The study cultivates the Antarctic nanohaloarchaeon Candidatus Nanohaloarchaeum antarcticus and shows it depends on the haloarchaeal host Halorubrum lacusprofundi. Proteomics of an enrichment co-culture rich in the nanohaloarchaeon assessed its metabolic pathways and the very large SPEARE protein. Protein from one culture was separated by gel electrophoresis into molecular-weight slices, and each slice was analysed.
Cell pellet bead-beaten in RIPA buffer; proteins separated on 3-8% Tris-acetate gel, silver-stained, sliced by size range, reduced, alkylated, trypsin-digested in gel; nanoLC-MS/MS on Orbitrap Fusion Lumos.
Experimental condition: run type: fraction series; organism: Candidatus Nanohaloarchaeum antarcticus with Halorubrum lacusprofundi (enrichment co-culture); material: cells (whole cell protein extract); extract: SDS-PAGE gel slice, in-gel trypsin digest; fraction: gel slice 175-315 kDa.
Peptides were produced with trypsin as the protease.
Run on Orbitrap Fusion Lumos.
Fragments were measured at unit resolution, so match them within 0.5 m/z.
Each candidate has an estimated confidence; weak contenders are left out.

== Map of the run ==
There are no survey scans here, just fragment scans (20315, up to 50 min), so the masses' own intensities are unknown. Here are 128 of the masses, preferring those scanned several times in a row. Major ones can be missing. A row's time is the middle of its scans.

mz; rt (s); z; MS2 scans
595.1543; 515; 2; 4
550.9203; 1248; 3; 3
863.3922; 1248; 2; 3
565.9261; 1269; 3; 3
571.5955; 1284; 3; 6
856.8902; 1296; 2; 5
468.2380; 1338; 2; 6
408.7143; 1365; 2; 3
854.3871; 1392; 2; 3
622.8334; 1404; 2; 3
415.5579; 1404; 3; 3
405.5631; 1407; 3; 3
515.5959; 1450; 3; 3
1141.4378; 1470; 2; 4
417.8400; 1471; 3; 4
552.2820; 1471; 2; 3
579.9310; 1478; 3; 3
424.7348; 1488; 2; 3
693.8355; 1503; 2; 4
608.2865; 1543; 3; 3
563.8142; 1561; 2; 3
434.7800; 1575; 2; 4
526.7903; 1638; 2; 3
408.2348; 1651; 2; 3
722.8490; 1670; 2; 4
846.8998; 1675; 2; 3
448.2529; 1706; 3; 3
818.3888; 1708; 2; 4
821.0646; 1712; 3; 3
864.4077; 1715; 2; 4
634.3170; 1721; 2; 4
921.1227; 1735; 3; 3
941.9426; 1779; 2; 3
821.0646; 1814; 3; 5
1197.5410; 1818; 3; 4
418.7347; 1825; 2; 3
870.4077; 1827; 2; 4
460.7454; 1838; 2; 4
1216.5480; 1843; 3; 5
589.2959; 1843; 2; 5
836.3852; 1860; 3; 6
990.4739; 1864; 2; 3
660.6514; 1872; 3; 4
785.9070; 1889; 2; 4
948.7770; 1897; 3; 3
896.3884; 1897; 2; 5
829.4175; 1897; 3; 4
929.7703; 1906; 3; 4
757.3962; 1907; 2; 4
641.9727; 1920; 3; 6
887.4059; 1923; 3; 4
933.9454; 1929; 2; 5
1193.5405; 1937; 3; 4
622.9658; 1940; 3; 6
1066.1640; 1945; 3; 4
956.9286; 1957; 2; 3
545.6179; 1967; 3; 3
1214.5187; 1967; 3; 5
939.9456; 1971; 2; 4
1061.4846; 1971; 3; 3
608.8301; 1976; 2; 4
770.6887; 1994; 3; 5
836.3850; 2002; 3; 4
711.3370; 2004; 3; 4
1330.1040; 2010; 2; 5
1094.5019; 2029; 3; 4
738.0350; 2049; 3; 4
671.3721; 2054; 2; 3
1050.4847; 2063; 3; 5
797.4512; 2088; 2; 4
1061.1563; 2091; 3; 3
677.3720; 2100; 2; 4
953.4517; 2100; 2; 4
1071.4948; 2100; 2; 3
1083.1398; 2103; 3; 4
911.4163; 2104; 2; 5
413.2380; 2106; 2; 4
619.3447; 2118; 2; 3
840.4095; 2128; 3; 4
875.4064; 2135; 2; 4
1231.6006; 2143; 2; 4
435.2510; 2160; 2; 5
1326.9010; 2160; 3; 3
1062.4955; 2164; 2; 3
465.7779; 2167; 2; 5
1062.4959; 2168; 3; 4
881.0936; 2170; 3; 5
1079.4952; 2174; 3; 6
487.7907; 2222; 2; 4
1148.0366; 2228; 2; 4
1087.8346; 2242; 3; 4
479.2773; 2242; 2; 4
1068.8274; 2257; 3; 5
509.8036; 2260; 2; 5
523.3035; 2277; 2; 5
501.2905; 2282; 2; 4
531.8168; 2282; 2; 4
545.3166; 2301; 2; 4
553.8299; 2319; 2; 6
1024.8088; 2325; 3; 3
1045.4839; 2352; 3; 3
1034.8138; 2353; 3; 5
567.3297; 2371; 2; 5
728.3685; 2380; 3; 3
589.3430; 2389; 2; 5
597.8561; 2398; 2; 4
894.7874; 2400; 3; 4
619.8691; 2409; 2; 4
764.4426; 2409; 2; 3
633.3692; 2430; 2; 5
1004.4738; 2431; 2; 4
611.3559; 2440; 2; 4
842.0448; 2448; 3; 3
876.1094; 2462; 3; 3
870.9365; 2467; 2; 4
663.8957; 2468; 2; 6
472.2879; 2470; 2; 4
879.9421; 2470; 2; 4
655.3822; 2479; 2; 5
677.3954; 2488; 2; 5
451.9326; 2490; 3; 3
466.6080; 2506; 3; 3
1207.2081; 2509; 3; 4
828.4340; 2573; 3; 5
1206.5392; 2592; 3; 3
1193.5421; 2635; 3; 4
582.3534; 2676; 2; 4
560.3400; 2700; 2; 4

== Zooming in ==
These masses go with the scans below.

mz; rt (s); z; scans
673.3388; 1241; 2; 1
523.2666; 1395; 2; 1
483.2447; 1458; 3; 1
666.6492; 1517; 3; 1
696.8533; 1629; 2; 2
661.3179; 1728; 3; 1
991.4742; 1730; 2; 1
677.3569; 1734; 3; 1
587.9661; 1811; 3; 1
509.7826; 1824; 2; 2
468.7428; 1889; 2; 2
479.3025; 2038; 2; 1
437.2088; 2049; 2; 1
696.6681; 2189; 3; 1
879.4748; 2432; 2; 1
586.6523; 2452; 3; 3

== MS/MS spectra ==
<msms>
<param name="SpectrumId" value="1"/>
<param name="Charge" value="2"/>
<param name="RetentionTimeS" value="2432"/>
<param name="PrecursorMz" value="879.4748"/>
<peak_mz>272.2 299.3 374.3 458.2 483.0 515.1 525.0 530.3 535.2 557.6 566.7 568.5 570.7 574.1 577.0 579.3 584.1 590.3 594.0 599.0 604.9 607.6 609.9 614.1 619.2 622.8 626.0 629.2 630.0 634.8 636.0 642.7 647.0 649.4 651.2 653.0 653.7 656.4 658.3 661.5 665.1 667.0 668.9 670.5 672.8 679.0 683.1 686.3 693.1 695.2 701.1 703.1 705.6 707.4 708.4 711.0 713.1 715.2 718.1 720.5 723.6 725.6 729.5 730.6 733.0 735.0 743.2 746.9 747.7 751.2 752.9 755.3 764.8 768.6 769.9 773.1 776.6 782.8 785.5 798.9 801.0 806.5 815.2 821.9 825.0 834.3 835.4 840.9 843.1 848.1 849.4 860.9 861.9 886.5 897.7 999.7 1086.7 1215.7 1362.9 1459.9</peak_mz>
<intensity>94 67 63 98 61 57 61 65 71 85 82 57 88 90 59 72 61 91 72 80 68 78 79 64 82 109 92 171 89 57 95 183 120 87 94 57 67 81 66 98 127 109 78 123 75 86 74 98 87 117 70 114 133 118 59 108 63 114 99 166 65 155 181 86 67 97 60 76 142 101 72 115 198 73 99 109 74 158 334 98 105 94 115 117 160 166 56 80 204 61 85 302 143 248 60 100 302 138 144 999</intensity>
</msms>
Suggested sequence: AVQPFESLTDLVSVPR
Confidence in the match: 0.99
Other contenders: none
Peak annotations: y2 (272.2) | y4 (458.2) | y6 (670.5) | y7 (785.5) | y8 (886.5) | y9 (999.7) | y10 (1086.7) | y11 (1215.7) | y12 (1362.9) | y13 (1459.9) | b3 (299.3)

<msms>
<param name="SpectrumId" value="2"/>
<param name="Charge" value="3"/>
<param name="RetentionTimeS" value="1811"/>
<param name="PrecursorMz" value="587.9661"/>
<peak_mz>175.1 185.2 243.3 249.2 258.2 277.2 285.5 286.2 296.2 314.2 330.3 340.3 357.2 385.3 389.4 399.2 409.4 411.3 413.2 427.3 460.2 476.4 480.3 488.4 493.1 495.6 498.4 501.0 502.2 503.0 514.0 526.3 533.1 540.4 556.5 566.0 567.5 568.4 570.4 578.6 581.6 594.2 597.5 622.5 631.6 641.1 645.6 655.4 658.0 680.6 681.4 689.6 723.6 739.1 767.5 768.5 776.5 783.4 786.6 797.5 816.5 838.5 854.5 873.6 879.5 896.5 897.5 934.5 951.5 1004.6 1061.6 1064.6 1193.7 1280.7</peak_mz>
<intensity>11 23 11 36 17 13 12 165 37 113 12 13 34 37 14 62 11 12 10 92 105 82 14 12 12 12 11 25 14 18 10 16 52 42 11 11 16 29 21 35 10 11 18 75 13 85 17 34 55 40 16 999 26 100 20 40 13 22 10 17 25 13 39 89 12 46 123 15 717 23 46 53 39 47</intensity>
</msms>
Suggested sequence: GDIVPSEIPAKDAYMR
Confidence in the match: 0.99
Other contenders: none
Peak annotations: y4 (540.4) | y5 (655.4) | y6 (783.4) | y7 (854.5) | y8 (951.5) | y8²⁺ (476.4) | y9 (1064.6) | y9²⁺ (533.1) | y10 (1193.7) | y11 (1280.7) | y11²⁺ (641.1) | y12²⁺ (689.6) | y12³⁺ (460.2) | y13²⁺ (739.1) | b3 (286.2) | b4 (385.3)

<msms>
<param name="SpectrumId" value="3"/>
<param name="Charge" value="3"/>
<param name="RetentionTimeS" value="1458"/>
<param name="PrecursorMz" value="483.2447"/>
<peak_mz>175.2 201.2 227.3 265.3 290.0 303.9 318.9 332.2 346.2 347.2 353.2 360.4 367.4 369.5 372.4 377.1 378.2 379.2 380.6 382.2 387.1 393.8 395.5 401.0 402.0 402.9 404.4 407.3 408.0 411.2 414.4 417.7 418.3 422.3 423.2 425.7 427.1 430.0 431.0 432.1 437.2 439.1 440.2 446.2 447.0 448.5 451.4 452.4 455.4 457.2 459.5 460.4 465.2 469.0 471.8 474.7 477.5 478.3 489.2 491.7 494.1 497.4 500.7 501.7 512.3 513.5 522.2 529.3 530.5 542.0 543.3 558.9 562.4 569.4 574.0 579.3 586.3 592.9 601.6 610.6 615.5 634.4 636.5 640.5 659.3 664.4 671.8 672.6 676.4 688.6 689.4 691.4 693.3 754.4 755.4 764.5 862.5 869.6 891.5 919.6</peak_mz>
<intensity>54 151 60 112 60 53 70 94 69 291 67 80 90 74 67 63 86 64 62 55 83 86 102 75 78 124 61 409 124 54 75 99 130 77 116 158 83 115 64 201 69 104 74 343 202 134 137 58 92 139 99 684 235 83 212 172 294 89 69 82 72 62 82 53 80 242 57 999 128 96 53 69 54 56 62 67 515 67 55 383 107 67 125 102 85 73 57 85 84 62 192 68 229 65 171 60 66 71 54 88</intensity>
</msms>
Suggested sequence: DLH(cam)RNPEPAWR
Confidence in the match: 0.70
Other contenders: none
Peak annotations: y1 (175.2) | y3 (432.1) | y4 (529.3) | y4²⁺ (265.3) | y6 (755.4) | y6²⁺ (378.2) | y7 (869.6) | y8²⁺ (513.5) | y9²⁺ (610.6) | y9³⁺ (407.3) | b3 (423.2) | b4 (579.3) | b5 (693.3) | b5²⁺ (347.2) | b7 (919.6) | b7²⁺ (460.4) | y4-NH3 (512.3) | a2 (201.2) | precursor-H2O³⁺ (477.5) | y4 13C (530.5)

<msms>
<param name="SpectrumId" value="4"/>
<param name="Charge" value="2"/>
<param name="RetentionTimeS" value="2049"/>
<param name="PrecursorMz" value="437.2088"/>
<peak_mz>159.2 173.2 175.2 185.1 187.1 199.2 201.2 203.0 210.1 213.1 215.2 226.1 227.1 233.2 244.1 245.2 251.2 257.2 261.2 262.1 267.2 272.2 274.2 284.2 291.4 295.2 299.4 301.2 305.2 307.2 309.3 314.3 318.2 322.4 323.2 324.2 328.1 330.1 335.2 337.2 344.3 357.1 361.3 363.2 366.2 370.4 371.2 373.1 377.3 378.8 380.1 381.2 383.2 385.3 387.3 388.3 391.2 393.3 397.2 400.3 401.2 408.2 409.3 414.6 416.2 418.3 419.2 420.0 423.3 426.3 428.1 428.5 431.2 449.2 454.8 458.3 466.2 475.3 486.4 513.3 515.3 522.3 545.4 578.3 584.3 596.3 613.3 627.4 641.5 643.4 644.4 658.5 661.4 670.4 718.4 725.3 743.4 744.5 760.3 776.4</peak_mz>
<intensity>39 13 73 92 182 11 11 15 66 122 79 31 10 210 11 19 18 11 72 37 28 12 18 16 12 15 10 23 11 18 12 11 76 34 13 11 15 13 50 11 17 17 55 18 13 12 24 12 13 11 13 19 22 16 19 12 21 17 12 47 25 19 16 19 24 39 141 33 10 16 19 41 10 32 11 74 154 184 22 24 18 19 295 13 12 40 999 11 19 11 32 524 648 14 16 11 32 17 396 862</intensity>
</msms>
Suggested sequence: no peptide assigned

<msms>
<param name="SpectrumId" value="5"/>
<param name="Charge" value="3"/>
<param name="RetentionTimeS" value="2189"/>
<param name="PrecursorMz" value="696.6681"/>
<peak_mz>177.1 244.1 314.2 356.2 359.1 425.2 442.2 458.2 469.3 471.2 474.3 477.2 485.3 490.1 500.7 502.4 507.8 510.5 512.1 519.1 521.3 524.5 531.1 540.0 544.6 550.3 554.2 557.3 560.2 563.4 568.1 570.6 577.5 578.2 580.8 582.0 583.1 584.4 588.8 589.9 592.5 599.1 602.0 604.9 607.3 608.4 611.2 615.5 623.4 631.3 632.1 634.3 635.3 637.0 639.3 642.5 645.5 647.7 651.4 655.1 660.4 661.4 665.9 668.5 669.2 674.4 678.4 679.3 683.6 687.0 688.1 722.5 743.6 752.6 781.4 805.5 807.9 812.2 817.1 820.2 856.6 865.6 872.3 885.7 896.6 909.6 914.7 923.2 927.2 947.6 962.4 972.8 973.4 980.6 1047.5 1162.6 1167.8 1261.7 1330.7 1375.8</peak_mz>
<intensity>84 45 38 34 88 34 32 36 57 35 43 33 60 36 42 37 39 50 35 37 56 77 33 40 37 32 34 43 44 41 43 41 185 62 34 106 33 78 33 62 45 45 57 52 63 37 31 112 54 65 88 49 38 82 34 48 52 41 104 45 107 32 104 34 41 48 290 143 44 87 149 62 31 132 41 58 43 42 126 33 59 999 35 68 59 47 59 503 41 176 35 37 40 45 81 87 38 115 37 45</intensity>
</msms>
Suggested sequence: SGVDPEEIVDELC(cam)GTRSPK
Confidence in the match: 0.99
Other contenders: none
Peak annotations: y6 (645.5) | y7 (805.5) | y9 (1047.5) | y10 (1162.6) | y10²⁺ (582.0) | y11 (1261.7) | y11²⁺ (631.3) | y12²⁺ (688.1) | y13²⁺ (752.6) | y14²⁺ (817.1) | y15²⁺ (865.6) | b4 (359.1) | y4-H2O (469.3) | y16²⁺ or b17²⁺ (923.2)

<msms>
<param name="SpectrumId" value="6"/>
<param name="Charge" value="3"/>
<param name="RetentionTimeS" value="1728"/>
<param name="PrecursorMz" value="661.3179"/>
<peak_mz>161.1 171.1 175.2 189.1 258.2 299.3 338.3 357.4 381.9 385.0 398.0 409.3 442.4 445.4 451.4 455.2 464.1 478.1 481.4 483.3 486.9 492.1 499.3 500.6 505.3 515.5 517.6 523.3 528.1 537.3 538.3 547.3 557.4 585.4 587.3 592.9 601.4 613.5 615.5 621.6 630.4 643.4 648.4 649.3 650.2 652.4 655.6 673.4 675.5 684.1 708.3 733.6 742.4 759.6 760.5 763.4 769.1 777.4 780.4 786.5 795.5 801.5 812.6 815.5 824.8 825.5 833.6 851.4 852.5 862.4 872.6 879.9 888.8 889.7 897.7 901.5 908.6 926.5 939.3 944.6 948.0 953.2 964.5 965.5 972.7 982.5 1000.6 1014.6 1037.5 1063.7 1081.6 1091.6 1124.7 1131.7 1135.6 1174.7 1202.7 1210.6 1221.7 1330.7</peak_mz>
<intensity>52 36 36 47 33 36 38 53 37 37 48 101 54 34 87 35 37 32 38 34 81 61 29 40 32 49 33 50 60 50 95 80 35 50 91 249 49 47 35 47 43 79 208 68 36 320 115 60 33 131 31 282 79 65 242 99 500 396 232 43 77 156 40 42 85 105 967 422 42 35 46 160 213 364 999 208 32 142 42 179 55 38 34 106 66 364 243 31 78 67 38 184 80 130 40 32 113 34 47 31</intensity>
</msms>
Suggested sequence: STQEAVREVMAQNEAYR
Confidence in the match: 0.99
Other contenders: none
Peak annotations: y1 (175.2) | y2 (338.3) | y3 (409.3) | y4 (538.3) | y5 (652.4) | y6 (780.4) | y7 (851.4) | y8 (982.5) | y9 (1081.6) | y10 (1210.6) | y11²⁺ (684.1) | y12²⁺ (733.6) | y13²⁺ (769.1) | y14²⁺ (833.6) | y15²⁺ (897.7) | b2 (189.1) | b8 (901.5) | b8²⁺ (451.4) | b9 (1000.6) | b10 (1131.7) | b11 (1202.7) | b12 (1330.7) | y6-NH3 (763.4) | y8-H2O (964.5) | y8-NH3 (965.5) | b3-H2O (299.3) | b5-H2O (499.3) | a2 (161.1) | b11-H2O²⁺ or y15-H2O³⁺ (592.9) | precursor-H2O³⁺ (655.6) | y7 13C (852.5)

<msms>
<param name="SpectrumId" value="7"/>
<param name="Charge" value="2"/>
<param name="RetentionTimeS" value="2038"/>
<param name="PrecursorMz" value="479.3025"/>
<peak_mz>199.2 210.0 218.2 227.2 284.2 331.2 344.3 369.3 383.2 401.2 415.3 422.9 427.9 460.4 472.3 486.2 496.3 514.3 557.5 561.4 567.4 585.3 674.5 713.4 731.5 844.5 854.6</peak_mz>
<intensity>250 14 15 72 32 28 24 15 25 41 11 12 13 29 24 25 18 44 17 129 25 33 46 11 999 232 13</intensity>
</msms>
Suggested sequence: LLGITELAK
Confidence in the match: 0.99
Other contenders: none
Peak annotations: y2 (218.2) | y3 (331.2) | y4 (460.4) | y5 (561.4) | y6 (674.5) | y7 (731.5) | y8 (844.5) | b2 (227.2) | b3 (284.2) | y7-H2O (713.4) | a2 (199.2)

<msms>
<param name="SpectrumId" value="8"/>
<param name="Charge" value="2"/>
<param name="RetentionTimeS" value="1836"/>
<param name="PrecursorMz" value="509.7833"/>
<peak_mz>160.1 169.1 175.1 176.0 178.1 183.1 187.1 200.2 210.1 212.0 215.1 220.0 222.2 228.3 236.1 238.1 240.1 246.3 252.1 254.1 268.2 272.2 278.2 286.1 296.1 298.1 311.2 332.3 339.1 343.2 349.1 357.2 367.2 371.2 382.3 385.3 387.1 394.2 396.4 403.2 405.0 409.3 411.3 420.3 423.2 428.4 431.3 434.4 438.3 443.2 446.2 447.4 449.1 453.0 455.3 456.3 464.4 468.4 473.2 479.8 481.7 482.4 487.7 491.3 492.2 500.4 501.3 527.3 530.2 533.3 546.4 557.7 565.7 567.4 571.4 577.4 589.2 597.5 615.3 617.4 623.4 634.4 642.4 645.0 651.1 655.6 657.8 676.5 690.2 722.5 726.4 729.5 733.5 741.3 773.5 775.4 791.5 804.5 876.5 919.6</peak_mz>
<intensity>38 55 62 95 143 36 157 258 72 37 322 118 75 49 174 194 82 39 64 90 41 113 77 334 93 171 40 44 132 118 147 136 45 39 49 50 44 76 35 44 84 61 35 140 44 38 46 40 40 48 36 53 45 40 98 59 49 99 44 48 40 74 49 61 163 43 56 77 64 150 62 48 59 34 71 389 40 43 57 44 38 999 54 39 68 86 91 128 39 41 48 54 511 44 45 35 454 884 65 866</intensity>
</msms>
Suggested sequence: VDAVTLAAMK
Confidence in the match: 0.99
Other contenders: none
Peak annotations: y2 (278.2) | y3 (349.1) | y4 (420.3) | y5 (533.3) | y6 (634.4) | y7 (733.5) | y8 (804.5) | y9 (919.6) | b2 (215.1) | b3 (286.1) | b4 (385.3) | y3-NH3 (332.3) | b3-H2O (268.2) | a2 (187.1) | a4 (357.2)

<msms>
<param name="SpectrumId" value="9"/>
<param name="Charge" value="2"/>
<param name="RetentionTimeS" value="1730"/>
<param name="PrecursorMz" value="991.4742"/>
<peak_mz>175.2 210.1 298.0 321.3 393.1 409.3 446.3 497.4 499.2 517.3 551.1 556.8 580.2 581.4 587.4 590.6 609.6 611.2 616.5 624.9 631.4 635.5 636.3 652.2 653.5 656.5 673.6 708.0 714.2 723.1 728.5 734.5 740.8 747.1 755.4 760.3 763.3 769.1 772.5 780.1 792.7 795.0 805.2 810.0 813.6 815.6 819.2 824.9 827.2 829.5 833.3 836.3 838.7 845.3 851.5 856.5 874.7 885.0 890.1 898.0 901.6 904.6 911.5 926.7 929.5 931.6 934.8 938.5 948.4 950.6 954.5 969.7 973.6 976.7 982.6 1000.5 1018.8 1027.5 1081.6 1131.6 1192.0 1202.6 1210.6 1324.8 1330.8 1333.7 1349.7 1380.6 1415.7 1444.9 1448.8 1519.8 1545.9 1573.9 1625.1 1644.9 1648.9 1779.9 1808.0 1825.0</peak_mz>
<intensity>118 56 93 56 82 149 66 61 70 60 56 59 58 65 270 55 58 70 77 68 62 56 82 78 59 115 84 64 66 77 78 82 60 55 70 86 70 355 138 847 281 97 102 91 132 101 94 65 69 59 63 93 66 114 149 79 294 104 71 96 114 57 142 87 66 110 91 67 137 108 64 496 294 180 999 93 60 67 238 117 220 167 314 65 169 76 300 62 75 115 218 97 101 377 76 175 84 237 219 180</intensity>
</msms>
Same neutral mass as scan 6, in a different charge state and at about the same time. Shared peaks include scan 6's b11, b12, y1, y3, y7, y9, y10 and y13²⁺.
Suggested sequence: STQEAVREVMAQNEAYR
Confidence in the match: 0.99
Other contenders: none
Peak annotations: y1 (175.2) | y3 (409.3) | y7 (851.5) | y9 (1081.6) | y10 (1210.6) | y13²⁺ (769.1) | y16²⁺ (948.4) | b4 (446.3) | b5 (517.3) | b6 (616.5) | b7 (772.5) | b8 (901.6) | b9 (1000.5) | b10 (1131.6) | b11 (1202.6) | b12 (1330.8) | b13 (1444.9) | b14 (1573.9) | b15 (1644.9) | b16 (1808.0) | y2-NH3 (321.3) | y5-NH3 (635.5) | y11-NH3 (1349.7) | y12-NH3 (1448.8) | y13-NH3 (1519.8) | y14-NH3 (1648.9) | b5-H2O (499.2) | b7-NH3 (755.4) | a16 (1779.9)

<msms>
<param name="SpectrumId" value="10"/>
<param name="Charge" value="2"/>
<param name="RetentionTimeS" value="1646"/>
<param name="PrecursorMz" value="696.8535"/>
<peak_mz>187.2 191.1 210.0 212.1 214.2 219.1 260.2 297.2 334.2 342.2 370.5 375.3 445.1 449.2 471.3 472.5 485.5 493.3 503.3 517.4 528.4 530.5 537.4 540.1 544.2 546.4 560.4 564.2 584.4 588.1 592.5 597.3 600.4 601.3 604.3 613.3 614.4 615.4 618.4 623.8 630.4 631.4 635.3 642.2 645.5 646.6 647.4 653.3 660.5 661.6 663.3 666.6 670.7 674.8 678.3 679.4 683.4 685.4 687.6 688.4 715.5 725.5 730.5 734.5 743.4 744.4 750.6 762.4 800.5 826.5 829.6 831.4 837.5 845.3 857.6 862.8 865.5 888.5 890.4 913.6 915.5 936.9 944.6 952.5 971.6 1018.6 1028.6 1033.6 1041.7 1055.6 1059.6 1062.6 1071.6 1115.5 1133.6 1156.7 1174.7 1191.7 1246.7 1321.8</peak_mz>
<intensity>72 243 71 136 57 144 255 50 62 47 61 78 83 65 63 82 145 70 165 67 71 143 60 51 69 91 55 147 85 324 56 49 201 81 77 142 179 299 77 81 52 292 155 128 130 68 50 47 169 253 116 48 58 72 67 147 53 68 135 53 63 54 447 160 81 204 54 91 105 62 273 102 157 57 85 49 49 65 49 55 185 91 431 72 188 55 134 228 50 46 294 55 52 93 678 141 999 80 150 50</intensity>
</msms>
Suggested sequence: AFDDDVVQKDIK
Confidence in the match: 0.99
Other contenders: none
Peak annotations: y2 (260.2) | y3 (375.3) | y4 (503.3) | y5 (631.4) | y6 (730.5) | y7 (829.6) | y8 (944.6) | y9 (1059.6) | y9²⁺ (530.5) | y10 (1174.7) | y10²⁺ (588.1) | y11 (1321.8) | y11²⁺ (661.6) | b2 (219.1) | b3 (334.2) | b4 (449.2) | b5 (564.2) | b6 (663.3) | b7 (762.4) | b8 (890.4) | b9 (1018.6) | b10 (1133.6) | b11 (1246.7) | b11²⁺ (623.8) | y5-NH3 (614.4) | y9-H2O (1041.7) | y10-H2O (1156.7) | b7-H2O (744.4) | b10-H2O (1115.5) | a2 (191.1)

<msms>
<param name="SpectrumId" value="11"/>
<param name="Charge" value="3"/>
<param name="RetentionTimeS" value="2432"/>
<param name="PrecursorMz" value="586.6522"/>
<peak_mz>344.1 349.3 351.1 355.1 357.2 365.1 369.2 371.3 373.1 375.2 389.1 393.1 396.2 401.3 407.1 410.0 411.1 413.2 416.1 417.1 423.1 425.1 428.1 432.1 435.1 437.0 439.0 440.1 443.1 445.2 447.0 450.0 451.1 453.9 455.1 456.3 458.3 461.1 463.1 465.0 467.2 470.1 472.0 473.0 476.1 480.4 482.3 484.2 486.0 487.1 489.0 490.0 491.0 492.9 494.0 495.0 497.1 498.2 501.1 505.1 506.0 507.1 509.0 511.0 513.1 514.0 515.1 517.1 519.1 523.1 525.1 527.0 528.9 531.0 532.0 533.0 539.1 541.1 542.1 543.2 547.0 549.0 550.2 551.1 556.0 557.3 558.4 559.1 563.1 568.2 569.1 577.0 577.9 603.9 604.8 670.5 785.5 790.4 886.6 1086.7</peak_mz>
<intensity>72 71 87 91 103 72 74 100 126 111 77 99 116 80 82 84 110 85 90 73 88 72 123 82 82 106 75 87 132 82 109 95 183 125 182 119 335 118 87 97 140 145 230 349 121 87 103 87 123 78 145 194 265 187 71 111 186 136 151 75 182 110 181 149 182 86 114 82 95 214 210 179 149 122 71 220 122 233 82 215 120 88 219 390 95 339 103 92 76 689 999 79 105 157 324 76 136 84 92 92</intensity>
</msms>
The same neutral mass as scan 1, in a different charge state and at about the same time. The peaks in common include that scan's y4, y6, y8 and y10.
Suggested sequence: AVQPFESLTDLVSVPR
Confidence in the match: 0.90
Other contenders: none
Peak annotations: y3 (371.3) | y4 (458.3) | y5 (557.3) | y6 (670.5) | y8 (886.6) | y10 (1086.7) | b4 (396.2) | b5 (543.2) | y7 or y14-H2O²⁺ (785.5) | y5 13C (558.4)

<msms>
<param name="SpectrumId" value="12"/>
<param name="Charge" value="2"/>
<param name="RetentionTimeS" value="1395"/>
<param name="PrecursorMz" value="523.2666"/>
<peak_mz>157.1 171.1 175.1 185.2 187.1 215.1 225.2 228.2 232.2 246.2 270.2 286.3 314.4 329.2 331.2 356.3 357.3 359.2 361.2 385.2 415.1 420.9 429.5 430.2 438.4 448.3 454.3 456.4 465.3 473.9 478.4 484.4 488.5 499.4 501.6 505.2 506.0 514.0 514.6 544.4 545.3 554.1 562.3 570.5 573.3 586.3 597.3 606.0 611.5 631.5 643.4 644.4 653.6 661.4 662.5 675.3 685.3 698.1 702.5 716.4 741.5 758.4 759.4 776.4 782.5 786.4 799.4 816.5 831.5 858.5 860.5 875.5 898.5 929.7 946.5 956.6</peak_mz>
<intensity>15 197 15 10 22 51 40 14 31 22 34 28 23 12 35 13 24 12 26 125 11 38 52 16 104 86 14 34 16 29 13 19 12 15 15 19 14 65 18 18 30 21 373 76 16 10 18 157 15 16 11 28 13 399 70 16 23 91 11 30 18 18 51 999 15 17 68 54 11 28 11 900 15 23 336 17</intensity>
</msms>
Suggested sequence: VAVDVNSEGR
Confidence in the match: 0.99
Other contenders: none
Peak annotations: y2 (232.2) | y3 (361.2) | y4 (448.3) | y5 (562.3) | y6 (661.4) | y6²⁺ (331.2) | y7 (776.4) | y8 (875.5) | y8²⁺ (438.4) | y9 (946.5) | y9²⁺ (473.9) | b2 (171.1) | b3 (270.2) | b4 (385.2) | b7 (685.3) | y2-NH3 (215.1) | y5-NH3 (545.3) | y6-NH3 (644.4) | y7-NH3 (759.4) | y8-NH3 (858.5) | a4 (357.3) | a5 (456.4) | a6 (570.5) | y6 13C (662.5)

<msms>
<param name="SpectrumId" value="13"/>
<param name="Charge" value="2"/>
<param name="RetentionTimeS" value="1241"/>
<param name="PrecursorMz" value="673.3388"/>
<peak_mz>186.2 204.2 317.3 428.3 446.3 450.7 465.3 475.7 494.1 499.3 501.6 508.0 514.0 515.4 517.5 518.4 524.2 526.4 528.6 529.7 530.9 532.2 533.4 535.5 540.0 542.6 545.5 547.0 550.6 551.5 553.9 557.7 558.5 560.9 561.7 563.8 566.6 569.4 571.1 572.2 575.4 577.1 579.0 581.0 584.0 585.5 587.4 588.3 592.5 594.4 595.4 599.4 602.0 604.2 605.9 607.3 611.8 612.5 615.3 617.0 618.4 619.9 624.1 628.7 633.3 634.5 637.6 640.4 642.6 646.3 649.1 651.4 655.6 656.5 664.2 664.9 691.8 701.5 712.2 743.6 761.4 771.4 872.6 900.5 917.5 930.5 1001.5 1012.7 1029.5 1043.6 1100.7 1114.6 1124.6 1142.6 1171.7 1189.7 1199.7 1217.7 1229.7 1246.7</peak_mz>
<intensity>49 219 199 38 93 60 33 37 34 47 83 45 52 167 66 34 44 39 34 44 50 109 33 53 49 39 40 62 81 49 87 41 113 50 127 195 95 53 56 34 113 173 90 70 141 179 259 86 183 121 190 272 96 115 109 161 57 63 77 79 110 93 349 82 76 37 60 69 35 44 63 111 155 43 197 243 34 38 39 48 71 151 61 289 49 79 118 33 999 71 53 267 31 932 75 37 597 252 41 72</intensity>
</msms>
Suggested sequence: VGGSQRGEEELGK
Confidence in the match: 0.99
Other contenders: none
Peak annotations: y2 (204.2) | y3 (317.3) | y4 (446.3) | y5 (575.4) | y7 (761.4) | y8 (917.5) | y11 (1189.7) | y11²⁺ (595.4) | y12 (1246.7) | y12²⁺ (624.1) | b6 (585.5) | b8 (771.4) | b9 (900.5) | b10 (1029.5) | b11 (1142.6) | b12 (1199.7) | y4-H2O (428.3) | y12-NH3 (1229.7) | b11-H2O (1124.6) | a10 (1001.5) | y10-H2O or a11 (1114.6) | precursor-H2O²⁺ (664.2)

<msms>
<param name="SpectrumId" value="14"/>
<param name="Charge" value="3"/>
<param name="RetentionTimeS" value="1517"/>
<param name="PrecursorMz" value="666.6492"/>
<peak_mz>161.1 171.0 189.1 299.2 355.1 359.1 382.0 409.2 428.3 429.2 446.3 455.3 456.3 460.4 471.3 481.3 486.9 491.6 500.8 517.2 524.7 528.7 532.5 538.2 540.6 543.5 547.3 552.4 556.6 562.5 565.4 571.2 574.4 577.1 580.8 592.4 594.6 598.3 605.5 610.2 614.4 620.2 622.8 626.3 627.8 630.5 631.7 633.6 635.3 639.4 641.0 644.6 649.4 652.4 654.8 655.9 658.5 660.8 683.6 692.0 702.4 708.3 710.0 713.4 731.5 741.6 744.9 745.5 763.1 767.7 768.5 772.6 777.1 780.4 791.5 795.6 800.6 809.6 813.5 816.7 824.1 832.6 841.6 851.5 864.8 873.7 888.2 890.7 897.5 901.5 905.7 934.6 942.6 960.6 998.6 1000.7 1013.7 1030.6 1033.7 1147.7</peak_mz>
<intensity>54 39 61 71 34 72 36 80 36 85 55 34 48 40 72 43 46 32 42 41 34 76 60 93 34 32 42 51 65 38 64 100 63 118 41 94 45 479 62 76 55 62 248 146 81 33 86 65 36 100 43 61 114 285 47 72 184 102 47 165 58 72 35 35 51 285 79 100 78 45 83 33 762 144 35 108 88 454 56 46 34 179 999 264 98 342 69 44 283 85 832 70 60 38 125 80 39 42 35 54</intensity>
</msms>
Against scan 9, this peptide measures about 15.99 Da heavier. Recurring here: scan 9's b4, b5, b7, b8, b9, y3 and y7. Shifted by that mass, divided by the ion's charge: scan 9's b10 to 1147.7, y13²⁺ to 777.1.
Suggested sequence: STQEAVREVM(ox)AQNEAYR
Confidence in the match: 0.99
Other contenders: none
Peak annotations: y3 (409.2) | y4 (538.2) | y5 (652.4) | y6 (780.4) | y7 (851.5) | y8 (998.6) | y11²⁺ (692.0) | y12²⁺ (741.6) | y13²⁺ (777.1) | y14²⁺ (841.6) | y15²⁺ (905.7) | b2 (189.1) | b4 (446.3) | b5 (517.2) | b7 (772.6) | b8 (901.5) | b9 (1000.7) | b9²⁺ (500.8) | b10 (1147.7) | b10²⁺ (574.4) | b14²⁺ (795.6) | y14-H2O²⁺ (832.6) | b3-H2O (299.2) | b4-H2O (428.3) | b4-NH3 (429.2) | a2 (161.1) | b6-H2O or y15-H2O³⁺ (598.3) | precursor-H2O³⁺ (660.8)

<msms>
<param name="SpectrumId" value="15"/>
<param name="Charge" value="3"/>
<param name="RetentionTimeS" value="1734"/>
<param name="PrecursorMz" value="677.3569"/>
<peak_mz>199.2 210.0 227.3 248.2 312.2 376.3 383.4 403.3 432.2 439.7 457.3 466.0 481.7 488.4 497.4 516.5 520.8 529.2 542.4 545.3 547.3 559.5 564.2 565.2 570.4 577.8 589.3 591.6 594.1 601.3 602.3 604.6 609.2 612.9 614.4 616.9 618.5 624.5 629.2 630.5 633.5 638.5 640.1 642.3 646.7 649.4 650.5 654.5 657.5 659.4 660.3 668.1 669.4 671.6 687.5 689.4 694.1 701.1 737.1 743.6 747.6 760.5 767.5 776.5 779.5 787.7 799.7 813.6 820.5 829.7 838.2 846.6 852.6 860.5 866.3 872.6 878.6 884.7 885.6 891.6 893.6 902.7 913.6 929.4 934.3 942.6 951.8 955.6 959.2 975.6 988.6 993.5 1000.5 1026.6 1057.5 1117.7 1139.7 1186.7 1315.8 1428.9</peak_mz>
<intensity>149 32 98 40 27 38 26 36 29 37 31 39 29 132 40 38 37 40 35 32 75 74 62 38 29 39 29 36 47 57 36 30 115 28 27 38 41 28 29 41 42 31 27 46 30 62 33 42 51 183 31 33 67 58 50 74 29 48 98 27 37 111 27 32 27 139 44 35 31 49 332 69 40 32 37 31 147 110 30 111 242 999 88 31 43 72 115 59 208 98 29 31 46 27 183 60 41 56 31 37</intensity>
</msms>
Suggested sequence: LLETTARQPEMAAELQTK
Confidence in the match: 0.99
Other contenders: none
Peak annotations: y2 (248.2) | y3 (376.3) | y5 (618.5) | y6 (689.4) | y7 (760.5) | y8 (891.6) | y10 (1117.7) | y13²⁺ (737.1) | y14²⁺ (787.7) | y15²⁺ (838.2) | y16²⁺ (902.7) | y17²⁺ (959.2) | b2 (227.3) | b4 (457.3) | b8 (913.6) | b10 (1139.7) | b10²⁺ (570.4) | b17²⁺ (942.6) | y16-H2O²⁺ (893.6) | b7-H2O (767.5) | a2 (199.2)

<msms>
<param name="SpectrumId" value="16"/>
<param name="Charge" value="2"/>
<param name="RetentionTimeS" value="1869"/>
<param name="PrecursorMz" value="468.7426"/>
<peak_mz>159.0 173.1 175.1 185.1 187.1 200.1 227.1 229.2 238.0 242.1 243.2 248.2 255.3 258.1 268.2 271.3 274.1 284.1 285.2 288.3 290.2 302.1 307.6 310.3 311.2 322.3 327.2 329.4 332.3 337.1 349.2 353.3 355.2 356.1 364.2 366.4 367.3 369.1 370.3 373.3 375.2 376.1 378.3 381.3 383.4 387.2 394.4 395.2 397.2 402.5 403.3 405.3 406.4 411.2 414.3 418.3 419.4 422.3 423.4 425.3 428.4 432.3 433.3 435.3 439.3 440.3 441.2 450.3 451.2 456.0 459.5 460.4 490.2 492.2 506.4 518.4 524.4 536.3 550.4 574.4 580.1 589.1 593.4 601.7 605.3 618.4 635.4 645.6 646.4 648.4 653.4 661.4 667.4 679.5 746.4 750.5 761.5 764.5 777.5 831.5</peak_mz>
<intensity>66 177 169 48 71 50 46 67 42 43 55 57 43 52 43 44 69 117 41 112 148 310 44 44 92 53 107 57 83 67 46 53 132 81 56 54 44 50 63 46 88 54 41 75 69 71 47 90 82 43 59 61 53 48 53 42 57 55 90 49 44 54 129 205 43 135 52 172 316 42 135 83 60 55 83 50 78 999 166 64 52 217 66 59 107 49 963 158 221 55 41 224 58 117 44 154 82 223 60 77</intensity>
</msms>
Suggested sequence: DGEVTFLR
Confidence in the match: 0.99
Other contenders: none
Peak annotations: y1 (175.1) | y2 (288.3) | y3 (435.3) | y4 (536.3) | y5 (635.4) | y6 (764.5) | b2 (173.1) | b3 (302.1) | y5-NH3 (618.4) | y6-H2O (746.4) | b3-H2O (284.1) | a3 (274.1)

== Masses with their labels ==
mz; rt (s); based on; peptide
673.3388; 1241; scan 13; VGGSQRGEEELGK
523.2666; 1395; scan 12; VAVDVNSEGR
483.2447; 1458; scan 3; DLH(cam)RNPEPAWR (uncertain)
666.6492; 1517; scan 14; STQEAVREVM(ox)AQNEAYR
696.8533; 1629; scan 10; AFDDDVVQKDIK
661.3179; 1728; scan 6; STQEAVREVMAQNEAYR
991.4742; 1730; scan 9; STQEAVREVMAQNEAYR
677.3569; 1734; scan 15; LLETTARQPEMAAELQTK
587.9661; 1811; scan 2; GDIVPSEIPAKDAYMR
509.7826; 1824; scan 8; VDAVTLAAMK
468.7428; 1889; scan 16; DGEVTFLR
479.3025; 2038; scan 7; LLGITELAK
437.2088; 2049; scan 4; unknown
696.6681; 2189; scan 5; SGVDPEEIVDELC(cam)GTRSPK
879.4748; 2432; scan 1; AVQPFESLTDLVSVPR
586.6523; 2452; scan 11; AVQPFESLTDLVSVPR